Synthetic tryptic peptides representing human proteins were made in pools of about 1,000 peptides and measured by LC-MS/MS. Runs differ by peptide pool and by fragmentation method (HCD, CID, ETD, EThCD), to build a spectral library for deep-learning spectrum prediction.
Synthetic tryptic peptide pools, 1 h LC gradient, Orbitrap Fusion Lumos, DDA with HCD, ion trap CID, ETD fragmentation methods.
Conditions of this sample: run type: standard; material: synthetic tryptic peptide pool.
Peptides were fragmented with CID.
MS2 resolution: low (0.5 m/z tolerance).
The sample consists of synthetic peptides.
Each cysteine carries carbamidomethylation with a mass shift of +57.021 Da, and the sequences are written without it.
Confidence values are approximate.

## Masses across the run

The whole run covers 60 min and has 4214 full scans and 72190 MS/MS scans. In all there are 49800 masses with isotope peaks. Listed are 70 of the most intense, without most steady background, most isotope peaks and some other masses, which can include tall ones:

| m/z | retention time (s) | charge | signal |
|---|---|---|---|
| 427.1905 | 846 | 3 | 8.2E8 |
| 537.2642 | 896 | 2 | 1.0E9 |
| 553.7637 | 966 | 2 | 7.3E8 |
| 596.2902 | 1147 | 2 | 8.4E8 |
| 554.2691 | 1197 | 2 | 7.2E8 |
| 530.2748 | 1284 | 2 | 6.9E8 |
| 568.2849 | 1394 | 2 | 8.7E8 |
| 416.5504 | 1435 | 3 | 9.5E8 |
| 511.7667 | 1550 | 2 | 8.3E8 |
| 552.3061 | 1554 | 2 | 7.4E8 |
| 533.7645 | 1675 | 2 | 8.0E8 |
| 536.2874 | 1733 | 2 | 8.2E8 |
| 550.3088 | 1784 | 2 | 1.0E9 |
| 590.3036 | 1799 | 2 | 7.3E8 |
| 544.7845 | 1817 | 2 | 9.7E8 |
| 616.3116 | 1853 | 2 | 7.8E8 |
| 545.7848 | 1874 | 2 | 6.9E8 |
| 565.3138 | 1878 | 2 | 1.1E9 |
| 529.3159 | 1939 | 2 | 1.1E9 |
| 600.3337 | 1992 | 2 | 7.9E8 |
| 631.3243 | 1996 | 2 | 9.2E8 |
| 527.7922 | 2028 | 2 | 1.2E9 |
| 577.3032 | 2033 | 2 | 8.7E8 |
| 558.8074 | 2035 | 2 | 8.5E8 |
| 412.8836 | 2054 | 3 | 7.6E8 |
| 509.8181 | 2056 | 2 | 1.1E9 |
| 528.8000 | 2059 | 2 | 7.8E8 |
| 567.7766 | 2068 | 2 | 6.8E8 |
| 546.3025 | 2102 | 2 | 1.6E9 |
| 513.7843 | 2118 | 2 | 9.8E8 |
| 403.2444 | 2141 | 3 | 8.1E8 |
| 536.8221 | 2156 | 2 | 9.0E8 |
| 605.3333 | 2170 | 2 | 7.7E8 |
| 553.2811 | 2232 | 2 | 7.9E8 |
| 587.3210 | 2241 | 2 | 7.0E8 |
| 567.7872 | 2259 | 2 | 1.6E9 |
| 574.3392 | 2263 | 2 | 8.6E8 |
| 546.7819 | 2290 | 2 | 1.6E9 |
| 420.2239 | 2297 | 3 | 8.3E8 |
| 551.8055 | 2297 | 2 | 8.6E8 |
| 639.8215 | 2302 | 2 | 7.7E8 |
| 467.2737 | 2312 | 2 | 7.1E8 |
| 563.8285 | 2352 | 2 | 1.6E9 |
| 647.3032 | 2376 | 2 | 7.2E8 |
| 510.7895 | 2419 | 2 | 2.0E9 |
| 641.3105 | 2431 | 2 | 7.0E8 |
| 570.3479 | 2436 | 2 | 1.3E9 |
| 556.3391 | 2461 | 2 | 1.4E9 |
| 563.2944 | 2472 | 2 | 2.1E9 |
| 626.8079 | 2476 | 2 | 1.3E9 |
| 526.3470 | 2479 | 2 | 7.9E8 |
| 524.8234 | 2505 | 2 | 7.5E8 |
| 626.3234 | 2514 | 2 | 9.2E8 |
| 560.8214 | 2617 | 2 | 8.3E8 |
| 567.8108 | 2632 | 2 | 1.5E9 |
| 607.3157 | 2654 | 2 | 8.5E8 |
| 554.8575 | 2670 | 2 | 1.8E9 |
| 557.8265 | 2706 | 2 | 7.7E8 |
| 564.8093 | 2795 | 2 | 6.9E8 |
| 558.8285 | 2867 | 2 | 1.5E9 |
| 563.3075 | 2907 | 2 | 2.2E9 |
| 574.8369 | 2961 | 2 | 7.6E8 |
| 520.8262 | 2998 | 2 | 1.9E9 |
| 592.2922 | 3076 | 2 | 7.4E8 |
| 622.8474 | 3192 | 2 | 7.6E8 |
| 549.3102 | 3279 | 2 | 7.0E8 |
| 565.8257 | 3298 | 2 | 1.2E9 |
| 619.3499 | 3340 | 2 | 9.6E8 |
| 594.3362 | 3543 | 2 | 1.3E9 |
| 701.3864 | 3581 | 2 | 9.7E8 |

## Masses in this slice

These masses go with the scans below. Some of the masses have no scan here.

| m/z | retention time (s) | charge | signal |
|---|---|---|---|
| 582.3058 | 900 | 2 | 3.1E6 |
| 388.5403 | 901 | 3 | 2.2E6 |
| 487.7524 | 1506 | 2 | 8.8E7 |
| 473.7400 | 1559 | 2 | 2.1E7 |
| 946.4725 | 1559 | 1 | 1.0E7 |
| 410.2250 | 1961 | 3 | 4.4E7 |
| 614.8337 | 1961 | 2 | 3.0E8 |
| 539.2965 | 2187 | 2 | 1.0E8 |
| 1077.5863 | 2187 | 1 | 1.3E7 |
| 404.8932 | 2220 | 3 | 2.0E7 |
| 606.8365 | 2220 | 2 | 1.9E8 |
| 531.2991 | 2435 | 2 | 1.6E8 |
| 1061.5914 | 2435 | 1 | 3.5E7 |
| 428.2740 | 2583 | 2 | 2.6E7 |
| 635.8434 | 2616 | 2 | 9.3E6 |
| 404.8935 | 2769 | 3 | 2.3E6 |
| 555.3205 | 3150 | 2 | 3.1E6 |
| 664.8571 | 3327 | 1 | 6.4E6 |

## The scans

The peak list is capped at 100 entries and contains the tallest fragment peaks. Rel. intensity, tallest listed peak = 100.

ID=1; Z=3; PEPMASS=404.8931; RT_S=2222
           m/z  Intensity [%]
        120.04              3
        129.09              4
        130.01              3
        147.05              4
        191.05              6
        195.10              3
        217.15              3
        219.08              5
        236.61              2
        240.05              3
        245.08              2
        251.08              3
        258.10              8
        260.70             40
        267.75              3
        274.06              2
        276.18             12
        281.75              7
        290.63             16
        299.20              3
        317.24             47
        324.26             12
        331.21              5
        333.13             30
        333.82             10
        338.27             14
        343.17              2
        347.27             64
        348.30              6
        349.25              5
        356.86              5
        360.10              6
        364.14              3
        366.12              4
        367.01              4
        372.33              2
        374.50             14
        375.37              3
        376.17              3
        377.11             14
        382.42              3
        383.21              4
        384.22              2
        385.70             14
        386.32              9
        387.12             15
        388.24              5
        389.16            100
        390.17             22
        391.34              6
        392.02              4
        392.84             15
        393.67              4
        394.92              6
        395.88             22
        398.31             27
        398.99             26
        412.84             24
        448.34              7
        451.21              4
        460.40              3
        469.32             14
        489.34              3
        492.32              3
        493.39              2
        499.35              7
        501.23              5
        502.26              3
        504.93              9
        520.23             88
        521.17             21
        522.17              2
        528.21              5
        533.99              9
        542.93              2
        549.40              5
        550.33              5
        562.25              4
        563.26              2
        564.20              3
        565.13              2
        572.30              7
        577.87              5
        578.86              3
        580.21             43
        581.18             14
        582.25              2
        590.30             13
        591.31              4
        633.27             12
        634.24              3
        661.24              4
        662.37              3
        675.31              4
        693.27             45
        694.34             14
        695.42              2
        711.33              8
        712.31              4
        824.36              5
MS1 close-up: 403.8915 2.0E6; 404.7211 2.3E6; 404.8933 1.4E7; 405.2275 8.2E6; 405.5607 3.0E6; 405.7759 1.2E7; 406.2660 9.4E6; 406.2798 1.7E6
Identified fragments:
  147.05 y1
  251.08 b2
  258.10 y2-H2O
  260.70 y4++
  276.18 y2
  290.63 b5++
  317.24 y5++
  338.27 b6-H2O++
  347.27 b6++
  364.14 b3
  389.16 y3
  390.17 y3 M+1
  398.99 precursor-H2O+++
  412.84 b7++
  451.21 b4
  469.32 b8++
  520.23 y4
  521.17 y4 M+1
  533.99 b9++
  580.21 b5
  581.18 b5 M+1
  633.27 y5
  634.24 y5 M+1
  693.27 b6
  694.34 b6 M+1
  824.36 b7
Peptide: IHLSELMLEK
Match confidence: 0.99
Also possible: none close

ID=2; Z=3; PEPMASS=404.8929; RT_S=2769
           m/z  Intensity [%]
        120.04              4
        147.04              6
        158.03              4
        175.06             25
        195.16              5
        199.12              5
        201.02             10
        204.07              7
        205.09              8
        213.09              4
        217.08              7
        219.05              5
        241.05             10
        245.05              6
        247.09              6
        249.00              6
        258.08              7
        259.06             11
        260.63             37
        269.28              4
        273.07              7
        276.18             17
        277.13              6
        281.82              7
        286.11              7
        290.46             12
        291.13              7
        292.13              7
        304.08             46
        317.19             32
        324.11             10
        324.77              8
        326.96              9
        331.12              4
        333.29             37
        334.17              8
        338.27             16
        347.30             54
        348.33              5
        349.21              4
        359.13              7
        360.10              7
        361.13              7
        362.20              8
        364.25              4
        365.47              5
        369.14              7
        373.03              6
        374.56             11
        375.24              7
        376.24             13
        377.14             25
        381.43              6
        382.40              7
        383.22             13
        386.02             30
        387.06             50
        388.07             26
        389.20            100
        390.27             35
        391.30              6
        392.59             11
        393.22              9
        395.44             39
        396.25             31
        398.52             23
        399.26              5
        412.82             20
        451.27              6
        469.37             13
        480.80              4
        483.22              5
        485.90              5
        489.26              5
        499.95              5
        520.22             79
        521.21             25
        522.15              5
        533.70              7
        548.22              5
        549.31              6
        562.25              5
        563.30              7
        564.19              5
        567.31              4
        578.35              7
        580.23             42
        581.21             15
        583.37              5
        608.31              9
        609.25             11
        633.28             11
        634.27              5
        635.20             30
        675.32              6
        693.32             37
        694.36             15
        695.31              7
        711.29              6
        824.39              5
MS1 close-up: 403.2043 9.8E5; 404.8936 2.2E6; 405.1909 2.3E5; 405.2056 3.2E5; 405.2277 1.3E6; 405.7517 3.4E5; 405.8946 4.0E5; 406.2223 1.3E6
The same precursor as scan 1, but 9 min later. Shared peaks include that scan's b8++, y1, y2, y3, y4, y4++, y5 and y5++.
Identified fragments:
  147.04 y1
  258.08 y2-H2O
  259.06 y2-NH3
  260.63 y4++
  276.18 y2
  290.46 b5++
  317.19 y5++
  338.27 b6-H2O++
  347.30 b6++
  364.25 b3
  389.20 y3
  390.27 y3 M+1
  412.82 b7++
  451.27 b4
  469.37 b8++
  520.22 y4
  521.21 y4 M+1
  580.23 b5
  581.21 b5 M+1
  633.28 y5
  634.27 y5 M+1
  693.32 b6
  694.36 b6 M+1
  824.39 b7
Peptide: IHLSELMLEK
Match confidence: 0.99
Also possible: none close

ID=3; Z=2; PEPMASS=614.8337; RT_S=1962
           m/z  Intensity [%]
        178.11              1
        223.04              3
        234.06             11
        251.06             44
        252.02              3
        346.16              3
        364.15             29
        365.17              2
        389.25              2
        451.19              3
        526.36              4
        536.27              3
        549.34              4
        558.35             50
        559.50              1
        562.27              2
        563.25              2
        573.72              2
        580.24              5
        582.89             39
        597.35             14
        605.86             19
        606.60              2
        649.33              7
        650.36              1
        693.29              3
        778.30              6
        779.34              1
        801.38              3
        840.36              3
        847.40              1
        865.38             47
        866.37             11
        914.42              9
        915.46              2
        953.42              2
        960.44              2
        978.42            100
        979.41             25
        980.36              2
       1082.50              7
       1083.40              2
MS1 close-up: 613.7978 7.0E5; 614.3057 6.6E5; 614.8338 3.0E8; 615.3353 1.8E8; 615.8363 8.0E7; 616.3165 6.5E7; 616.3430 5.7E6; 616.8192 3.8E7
Relative to scan 1, this peptide measures about 16.00 Da heavier. Shared peaks include scan 1's b2, b3, b4, b5, b6 and y3. Shifted by that mass: that scan's b7 to 840.36, y4 to 536.27, y5 to 649.33.
Identified fragments:
  223.04 a2
  234.06 b2-NH3
  251.06 b2
  346.16 b3-H2O
  364.15 b3
  365.17 b3 M+1
  389.25 y3
  451.19 b4
  536.27 y4
  549.34 y9-H2O++
  558.35 y9++
  562.27 b5-H2O
  580.24 b5
  605.86 precursor-H2O++
  649.33 y5
  650.36 y5 M+1
  693.29 b6
  778.30 y6
  779.34 y6 M+1
  840.36 b7
  847.40 y7-H2O
  865.38 y7
  866.37 y7 M+1
  953.42 b8
  960.44 y8-H2O
  978.42 y8
  979.41 y8 M+1
  1082.50 b9
  1083.40 b9 M+1
Peptide: IHLSELM(ox)LEK
Match confidence: 0.99
Also possible: none close

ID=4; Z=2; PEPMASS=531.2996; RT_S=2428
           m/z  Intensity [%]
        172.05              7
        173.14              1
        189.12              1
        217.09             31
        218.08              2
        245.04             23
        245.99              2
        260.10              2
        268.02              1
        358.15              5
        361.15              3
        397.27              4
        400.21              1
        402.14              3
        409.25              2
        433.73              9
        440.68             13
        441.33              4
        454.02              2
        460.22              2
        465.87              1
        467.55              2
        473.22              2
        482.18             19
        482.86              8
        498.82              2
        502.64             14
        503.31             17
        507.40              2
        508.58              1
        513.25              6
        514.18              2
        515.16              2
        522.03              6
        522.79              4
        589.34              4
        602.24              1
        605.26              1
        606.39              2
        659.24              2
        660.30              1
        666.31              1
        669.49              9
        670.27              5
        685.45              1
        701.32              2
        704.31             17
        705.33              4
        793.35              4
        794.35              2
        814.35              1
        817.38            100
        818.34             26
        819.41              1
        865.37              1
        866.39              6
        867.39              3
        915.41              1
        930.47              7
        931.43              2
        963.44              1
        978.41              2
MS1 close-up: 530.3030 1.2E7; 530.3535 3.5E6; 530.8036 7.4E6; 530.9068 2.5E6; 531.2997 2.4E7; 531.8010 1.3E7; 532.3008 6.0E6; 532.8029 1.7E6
Identified fragments:
  217.09 a2
  245.04 b2
  358.15 b3
  361.15 y3
  460.22 y4
  473.22 b4
  589.34 y5
  704.31 y6
  705.33 y6 M+1
  817.38 y7
  818.34 y7 M+1
  930.47 y8
  931.43 y8 M+1
Peptide: MILDEVTLK
Match confidence: 0.99
Also possible: none close

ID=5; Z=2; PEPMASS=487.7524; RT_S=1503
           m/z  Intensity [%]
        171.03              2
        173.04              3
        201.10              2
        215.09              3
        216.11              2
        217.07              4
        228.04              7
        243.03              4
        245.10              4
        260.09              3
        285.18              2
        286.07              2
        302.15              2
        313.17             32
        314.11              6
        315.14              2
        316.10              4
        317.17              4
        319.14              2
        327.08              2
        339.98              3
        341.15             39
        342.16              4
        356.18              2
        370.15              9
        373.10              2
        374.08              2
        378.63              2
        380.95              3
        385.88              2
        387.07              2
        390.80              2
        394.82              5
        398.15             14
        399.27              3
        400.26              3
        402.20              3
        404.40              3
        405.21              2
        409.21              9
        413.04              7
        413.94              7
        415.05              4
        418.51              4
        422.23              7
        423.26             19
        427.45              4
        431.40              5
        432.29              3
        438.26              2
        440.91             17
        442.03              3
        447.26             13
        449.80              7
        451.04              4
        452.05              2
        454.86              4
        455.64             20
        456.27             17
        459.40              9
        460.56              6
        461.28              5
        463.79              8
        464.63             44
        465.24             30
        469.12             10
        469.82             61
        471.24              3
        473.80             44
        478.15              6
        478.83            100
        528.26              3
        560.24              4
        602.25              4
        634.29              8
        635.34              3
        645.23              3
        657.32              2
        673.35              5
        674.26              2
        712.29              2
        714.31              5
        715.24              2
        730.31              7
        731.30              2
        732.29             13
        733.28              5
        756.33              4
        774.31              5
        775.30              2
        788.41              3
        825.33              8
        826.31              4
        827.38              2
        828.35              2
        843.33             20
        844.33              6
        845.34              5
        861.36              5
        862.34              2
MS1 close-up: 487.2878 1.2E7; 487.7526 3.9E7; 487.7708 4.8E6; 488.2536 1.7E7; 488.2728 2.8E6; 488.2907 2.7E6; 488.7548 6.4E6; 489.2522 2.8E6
Identified fragments: none
Peptide: unknown

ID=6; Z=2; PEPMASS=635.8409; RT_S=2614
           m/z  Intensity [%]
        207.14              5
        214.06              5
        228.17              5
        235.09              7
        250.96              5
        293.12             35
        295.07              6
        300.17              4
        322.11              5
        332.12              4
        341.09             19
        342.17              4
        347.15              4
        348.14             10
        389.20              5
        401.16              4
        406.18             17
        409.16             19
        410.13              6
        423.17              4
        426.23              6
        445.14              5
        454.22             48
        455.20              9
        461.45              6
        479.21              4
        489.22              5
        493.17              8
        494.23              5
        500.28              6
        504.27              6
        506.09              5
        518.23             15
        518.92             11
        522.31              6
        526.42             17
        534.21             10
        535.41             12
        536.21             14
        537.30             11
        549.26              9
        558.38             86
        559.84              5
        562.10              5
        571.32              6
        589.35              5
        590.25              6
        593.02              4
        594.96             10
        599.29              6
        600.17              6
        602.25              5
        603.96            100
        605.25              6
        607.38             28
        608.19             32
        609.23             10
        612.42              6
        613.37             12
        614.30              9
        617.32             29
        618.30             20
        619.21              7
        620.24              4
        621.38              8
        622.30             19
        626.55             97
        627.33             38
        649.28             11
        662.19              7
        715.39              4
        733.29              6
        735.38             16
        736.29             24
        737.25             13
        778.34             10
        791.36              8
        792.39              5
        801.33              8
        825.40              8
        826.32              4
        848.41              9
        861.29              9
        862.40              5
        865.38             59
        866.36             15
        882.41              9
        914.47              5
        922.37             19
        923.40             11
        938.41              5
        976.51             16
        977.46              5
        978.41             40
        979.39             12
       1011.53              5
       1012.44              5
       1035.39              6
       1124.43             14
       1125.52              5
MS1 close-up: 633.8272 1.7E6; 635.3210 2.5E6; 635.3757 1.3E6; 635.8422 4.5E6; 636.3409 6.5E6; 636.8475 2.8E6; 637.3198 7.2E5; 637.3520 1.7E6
Relative to scan 3, the neutral mass is about 42.01 Da heavier. Recurring here: that scan's y3, y4, y5, y6, y7, y8 and y9++. Shifted by that mass: scan 3's b2 to 293.12, b3 to 406.18, b4 to 493.17, b5 to 622.30, b6 to 735.38.
Identified fragments:
  293.12 b2
  389.20 y3
  406.18 b3
  493.17 b4
  518.23 y4-H2O
  536.21 y4
  558.38 y9++
  622.30 b5
  626.55 precursor-H2O++
  649.28 y5
  735.38 b6
  778.34 y6
  865.38 y7
  866.36 y7 M+1
  882.41 b7
  978.41 y8
  979.39 y8 M+1
  1124.43 b9
  1125.52 b9 M+1
Peptide: (ac)-IHLSELM(ox)LEK
Match confidence: 0.85
Also possible: none close

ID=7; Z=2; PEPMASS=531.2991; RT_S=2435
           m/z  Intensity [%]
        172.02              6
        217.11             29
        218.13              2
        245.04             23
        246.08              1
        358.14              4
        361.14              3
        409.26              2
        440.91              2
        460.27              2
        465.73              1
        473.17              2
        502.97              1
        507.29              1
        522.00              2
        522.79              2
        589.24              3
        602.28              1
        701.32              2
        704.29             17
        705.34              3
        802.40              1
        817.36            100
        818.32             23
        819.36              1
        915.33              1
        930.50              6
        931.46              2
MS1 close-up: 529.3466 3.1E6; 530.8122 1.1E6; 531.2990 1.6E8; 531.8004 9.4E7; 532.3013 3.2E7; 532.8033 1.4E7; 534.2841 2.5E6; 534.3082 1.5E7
The same precursor as scan 4 and at about the same time. Shared peaks include that scan's b2, b3, b4, y3, y5, y6, y7 and y8.
Identified fragments:
  217.11 a2
  245.04 b2
  358.14 b3
  361.14 y3
  473.17 b4
  589.24 y5
  701.32 b6
  704.29 y6
  705.34 y6 M+1
  817.36 y7
  818.32 y7 M+1
  930.50 y8
  931.46 y8 M+1
Peptide: MILDEVTLK
Match confidence: 0.99
Also possible: none close

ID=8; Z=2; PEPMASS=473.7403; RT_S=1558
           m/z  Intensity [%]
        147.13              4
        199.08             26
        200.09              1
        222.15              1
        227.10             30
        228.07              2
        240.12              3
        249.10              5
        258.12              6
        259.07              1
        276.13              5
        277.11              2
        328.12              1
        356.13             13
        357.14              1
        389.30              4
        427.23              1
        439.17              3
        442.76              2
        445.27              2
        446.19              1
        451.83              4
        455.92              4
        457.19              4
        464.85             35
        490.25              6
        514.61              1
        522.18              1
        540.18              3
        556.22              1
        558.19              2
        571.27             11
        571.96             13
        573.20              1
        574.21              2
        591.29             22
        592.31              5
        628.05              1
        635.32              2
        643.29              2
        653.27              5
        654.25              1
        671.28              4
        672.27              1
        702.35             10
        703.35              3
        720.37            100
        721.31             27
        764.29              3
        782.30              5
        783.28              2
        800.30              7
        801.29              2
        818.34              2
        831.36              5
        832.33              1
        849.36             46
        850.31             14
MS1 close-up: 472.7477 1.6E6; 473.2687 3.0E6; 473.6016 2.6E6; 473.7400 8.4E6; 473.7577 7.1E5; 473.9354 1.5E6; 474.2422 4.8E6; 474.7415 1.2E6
Identified fragments:
  147.13 y1
  199.08 a2
  227.10 b2
  258.12 y2-H2O
  276.13 y2
  356.13 b3
  357.14 b3 M+1
  389.30 y3
  439.17 b4-H2O
  457.19 b4
  464.85 precursor-H2O++
  490.25 y4
  540.18 b5-H2O
  558.19 b5
  591.29 y5
  592.31 y5 M+1
  653.27 b6-H2O
  654.25 b6-H2O M+1
  671.28 b6
  672.27 b6 M+1
  702.35 y6-H2O
  720.37 y6
  721.31 y6 M+1
  782.30 b7-H2O
  783.28 b7-H2O M+1
  800.30 b7
  801.29 b7 M+1
  831.36 y7-H2O
  849.36 y7
  850.31 y7 M+1
Peptide: PEETTLEK
Match confidence: 0.99
Also possible: none close

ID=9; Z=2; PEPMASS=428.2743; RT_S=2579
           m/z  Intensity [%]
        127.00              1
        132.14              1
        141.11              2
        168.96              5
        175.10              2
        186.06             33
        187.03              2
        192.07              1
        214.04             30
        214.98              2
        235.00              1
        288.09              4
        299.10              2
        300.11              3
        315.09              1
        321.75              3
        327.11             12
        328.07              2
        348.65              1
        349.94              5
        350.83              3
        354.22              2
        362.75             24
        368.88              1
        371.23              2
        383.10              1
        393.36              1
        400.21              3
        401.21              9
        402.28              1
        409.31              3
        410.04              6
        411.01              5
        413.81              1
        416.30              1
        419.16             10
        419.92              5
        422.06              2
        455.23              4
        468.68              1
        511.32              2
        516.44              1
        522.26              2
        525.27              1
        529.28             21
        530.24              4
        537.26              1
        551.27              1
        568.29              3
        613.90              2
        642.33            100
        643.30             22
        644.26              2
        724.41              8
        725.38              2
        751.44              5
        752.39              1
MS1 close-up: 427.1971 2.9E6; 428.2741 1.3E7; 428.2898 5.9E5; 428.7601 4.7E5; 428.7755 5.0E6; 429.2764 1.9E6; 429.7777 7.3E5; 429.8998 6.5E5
Identified fragments:
  186.06 a2
  214.04 b2
  288.09 y2
  321.75 y5++
  327.11 b3
  371.23 y6++
  401.21 y3
  402.28 y3 M+1
  419.16 precursor-H2O++
  455.23 b4
  511.32 y4-H2O
  529.28 y4
  530.24 y4 M+1
  568.29 b5
  642.33 y5
  643.30 y5 M+1
Peptide: NVLQLRL
Match confidence: 0.99
Also possible: none close

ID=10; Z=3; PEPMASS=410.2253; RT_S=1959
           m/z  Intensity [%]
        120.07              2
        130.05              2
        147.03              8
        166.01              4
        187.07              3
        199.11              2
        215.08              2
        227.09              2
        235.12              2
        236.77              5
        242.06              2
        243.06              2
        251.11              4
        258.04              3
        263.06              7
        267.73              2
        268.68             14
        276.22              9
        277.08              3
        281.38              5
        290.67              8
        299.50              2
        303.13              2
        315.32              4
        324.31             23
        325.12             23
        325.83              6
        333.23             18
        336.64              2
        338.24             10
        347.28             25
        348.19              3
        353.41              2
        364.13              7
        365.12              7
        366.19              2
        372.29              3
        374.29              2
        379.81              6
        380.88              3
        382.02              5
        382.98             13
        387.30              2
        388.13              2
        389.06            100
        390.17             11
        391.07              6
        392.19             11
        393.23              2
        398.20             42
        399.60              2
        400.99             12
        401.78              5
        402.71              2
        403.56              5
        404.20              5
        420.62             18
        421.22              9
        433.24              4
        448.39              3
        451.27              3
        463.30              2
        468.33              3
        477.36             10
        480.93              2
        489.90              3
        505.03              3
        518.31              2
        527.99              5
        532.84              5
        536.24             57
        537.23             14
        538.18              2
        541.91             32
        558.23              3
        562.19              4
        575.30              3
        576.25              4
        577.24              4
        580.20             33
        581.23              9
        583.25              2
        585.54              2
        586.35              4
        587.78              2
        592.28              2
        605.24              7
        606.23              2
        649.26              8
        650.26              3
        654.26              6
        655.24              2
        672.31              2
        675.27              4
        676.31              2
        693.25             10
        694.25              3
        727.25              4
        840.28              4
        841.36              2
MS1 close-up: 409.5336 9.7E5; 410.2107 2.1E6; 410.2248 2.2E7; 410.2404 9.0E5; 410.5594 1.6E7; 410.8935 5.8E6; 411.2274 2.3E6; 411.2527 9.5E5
The same neutral mass as scan 3, in a different charge state and at about the same time. The peaks in common include that scan's b4, b5, b6, b7, y3, y4, y5 and y9++.
Identified fragments:
  147.03 y1
  251.11 b2
  258.04 y2-H2O
  268.68 y4++
  276.22 y2
  325.12 y5++
  338.24 b6-H2O++
  347.28 b6++
  364.13 b3
  389.06 y3
  390.17 y3 M+1
  420.62 b7++
  451.27 b4
  477.36 b8++
  536.24 y4
  537.23 y4 M+1
  541.91 b9++
  558.23 y9++
  580.20 b5
  581.23 b5 M+1
  649.26 y5
  650.26 y5 M+1
  693.25 b6
  694.25 b6 M+1
  840.28 b7
  841.36 b7 M+1
Peptide: IHLSELM(ox)LEK
Match confidence: 0.99
Also possible: none close

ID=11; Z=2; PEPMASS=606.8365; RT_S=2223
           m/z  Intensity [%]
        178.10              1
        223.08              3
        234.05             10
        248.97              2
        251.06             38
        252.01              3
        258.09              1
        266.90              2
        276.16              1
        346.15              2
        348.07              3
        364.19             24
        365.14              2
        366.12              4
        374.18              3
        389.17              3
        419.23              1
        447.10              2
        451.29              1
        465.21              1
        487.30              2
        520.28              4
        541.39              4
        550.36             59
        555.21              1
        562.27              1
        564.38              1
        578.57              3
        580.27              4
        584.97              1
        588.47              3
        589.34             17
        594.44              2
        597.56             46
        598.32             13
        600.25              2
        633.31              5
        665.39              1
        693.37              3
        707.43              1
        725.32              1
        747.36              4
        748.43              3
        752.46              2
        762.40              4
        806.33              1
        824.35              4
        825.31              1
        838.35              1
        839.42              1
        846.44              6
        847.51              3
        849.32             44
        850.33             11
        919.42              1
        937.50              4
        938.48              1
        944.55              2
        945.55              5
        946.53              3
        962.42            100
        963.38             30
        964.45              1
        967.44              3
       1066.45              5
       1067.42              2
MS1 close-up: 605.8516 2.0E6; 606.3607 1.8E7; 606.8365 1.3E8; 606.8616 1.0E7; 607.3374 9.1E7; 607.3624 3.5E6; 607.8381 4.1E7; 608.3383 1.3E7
Same neutral mass as scan 1, at another charge and at about the same time. Recurring here: scan 1's b2, b3, b5, b6, b7, y3, y4 and y5.
Identified fragments:
  223.08 a2
  234.05 b2-NH3
  251.06 b2
  346.15 b3-H2O
  364.19 b3
  365.14 b3 M+1
  389.17 y3
  520.28 y4
  550.36 y9++
  580.27 b5
  597.56 precursor-H2O++
  633.31 y5
  693.37 b6
  762.40 y6
  824.35 b7
  825.31 b7 M+1
  849.32 y7
  850.33 y7 M+1
  937.50 b8
  938.48 b8 M+1
  945.55 y8-NH3
  946.53 y8-NH3 M+1
  962.42 y8
  963.38 y8 M+1
  1066.45 b9
  1067.42 b9 M+1
Peptide: IHLSELMLEK
Match confidence: 0.99
Also possible: none close

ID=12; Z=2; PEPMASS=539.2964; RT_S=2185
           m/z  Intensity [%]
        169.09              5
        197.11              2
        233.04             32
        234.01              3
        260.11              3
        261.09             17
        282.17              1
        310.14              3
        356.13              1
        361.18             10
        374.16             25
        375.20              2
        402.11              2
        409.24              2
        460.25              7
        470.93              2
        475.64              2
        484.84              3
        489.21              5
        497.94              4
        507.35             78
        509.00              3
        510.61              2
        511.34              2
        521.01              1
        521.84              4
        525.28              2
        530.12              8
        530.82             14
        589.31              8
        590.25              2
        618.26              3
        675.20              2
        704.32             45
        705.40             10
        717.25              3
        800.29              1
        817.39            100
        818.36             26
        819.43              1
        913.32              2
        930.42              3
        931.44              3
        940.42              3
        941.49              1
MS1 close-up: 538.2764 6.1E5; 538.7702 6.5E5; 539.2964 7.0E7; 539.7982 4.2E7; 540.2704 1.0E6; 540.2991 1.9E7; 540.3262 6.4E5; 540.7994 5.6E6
Compared with scan 4, this peptide measures about 15.99 Da heavier. The peaks in common include scan 4's y3, y4, y5, y6, y7 and y8. Moved by the same mass: that scan's b2 to 261.09, b3 to 374.16, b4 to 489.21.
Identified fragments:
  233.04 a2
  260.11 y2
  261.09 b2
  356.13 b3-H2O
  361.18 y3
  374.16 b3
  375.20 b3 M+1
  460.25 y4
  489.21 b4
  589.31 y5
  618.26 b5
  704.32 y6
  705.40 y6 M+1
  717.25 b6
  817.39 y7
  818.36 b7
  819.43 b7 M+1
  930.42 y8
  931.44 b8
Peptide: M(ox)ILDEVTLK
Match confidence: 0.99
Also possible: none close

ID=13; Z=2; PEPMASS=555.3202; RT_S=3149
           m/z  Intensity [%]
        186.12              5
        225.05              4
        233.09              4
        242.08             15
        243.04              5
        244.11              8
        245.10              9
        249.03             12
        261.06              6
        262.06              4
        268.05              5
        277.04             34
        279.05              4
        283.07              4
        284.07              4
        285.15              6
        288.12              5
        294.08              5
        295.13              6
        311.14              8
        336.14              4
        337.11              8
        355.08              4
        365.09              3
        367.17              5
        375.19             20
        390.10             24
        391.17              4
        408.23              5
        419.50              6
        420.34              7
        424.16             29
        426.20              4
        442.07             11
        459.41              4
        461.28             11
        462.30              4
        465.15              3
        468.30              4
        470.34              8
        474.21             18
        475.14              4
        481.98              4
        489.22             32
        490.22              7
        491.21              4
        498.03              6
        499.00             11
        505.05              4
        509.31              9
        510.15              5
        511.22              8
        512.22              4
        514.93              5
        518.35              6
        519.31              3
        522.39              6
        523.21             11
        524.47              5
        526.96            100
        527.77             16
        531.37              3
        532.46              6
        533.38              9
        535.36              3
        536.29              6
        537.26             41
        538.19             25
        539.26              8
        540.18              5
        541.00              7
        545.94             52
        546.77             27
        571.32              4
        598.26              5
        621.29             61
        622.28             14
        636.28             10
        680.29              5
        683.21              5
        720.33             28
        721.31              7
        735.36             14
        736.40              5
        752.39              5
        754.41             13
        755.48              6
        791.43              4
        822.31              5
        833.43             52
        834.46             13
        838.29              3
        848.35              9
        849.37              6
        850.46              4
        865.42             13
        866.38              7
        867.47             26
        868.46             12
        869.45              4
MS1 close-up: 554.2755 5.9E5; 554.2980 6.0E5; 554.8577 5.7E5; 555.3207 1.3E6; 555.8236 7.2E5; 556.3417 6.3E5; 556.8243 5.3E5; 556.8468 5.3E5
Identified fragments:
  249.03 a2
  277.04 b2
  288.12 y2
  311.14 y5++
  375.19 y3
  390.10 b3
  391.17 b3 M+1
  474.21 y4
  475.14 y4 M+1
  489.22 b4
  490.22 b4 M+1
  545.94 precursor-H2O++
  621.29 y5
  622.28 y5 M+1
  636.28 b5
  720.33 y6
  721.31 y6 M+1
  735.36 b6
  736.40 b6 M+1
  822.31 b7
  833.43 y7
  834.46 y7 M+1
Peptide: FELVFVSLR
Match confidence: 0.99
Also possible: none close

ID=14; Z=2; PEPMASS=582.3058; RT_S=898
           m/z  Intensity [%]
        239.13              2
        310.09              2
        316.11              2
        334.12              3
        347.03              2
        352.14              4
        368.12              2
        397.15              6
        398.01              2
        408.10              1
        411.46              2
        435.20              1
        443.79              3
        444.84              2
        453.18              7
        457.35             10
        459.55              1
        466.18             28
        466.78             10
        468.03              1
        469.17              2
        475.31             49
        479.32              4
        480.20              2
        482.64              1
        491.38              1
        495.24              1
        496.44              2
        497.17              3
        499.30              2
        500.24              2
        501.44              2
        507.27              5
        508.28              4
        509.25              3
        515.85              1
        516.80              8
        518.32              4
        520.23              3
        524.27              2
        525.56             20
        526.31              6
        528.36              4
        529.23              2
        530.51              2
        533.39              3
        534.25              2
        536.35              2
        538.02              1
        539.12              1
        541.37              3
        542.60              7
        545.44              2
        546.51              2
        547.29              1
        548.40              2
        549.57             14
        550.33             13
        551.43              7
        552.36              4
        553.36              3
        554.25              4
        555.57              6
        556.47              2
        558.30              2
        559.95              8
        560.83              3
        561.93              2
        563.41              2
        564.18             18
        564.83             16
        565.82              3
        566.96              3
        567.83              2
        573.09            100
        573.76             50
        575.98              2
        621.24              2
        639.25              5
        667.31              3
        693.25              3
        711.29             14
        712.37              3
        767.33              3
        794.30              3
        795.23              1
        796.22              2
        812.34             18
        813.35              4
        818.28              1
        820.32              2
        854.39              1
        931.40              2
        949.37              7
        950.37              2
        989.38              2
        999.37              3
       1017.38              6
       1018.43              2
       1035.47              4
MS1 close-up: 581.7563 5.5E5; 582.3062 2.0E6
Identified fragments:
  334.12 b3-H2O
  352.14 b3
  397.15 y3
  453.18 b4
  466.18 y8-H2O++
  475.31 y8++
  507.27 y4-H2O
  516.80 y9-H2O++
  525.56 y9++
  573.09 precursor-H2O++
  639.25 b6
  693.25 y6-H2O
  711.29 y6
  712.37 y6 M+1
  767.33 b7
  794.30 y7-H2O
  795.23 y7-H2O M+1
  812.34 y7
  813.35 y7 M+1
  931.40 y8-H2O
  949.37 y8
  950.37 y8 M+1
  999.37 b9-H2O
  1017.38 b9
  1018.43 b9 M+1
Peptide: ITHTGEKSYK
Match confidence: 0.99
Also possible: none close

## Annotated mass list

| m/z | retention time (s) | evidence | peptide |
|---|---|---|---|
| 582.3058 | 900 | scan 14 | ITHTGEKSYK |
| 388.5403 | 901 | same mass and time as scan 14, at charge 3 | ITHTGEKSYK |
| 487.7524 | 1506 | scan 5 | unknown |
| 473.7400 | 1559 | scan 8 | PEETTLEK |
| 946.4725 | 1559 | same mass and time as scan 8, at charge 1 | PEETTLEK |
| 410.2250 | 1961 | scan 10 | IHLSELM(ox)LEK |
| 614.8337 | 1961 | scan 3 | IHLSELM(ox)LEK |
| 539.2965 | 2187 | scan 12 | M(ox)ILDEVTLK |
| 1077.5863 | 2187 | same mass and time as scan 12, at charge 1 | M(ox)ILDEVTLK |
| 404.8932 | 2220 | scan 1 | IHLSELMLEK |
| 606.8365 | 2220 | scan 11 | IHLSELMLEK |
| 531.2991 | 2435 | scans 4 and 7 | MILDEVTLK |
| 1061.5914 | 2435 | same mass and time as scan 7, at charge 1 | MILDEVTLK |
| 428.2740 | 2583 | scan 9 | NVLQLRL |
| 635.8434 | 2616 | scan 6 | (ac)-IHLSELM(ox)LEK |
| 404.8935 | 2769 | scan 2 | IHLSELMLEK |
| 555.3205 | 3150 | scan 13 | FELVFVSLR |
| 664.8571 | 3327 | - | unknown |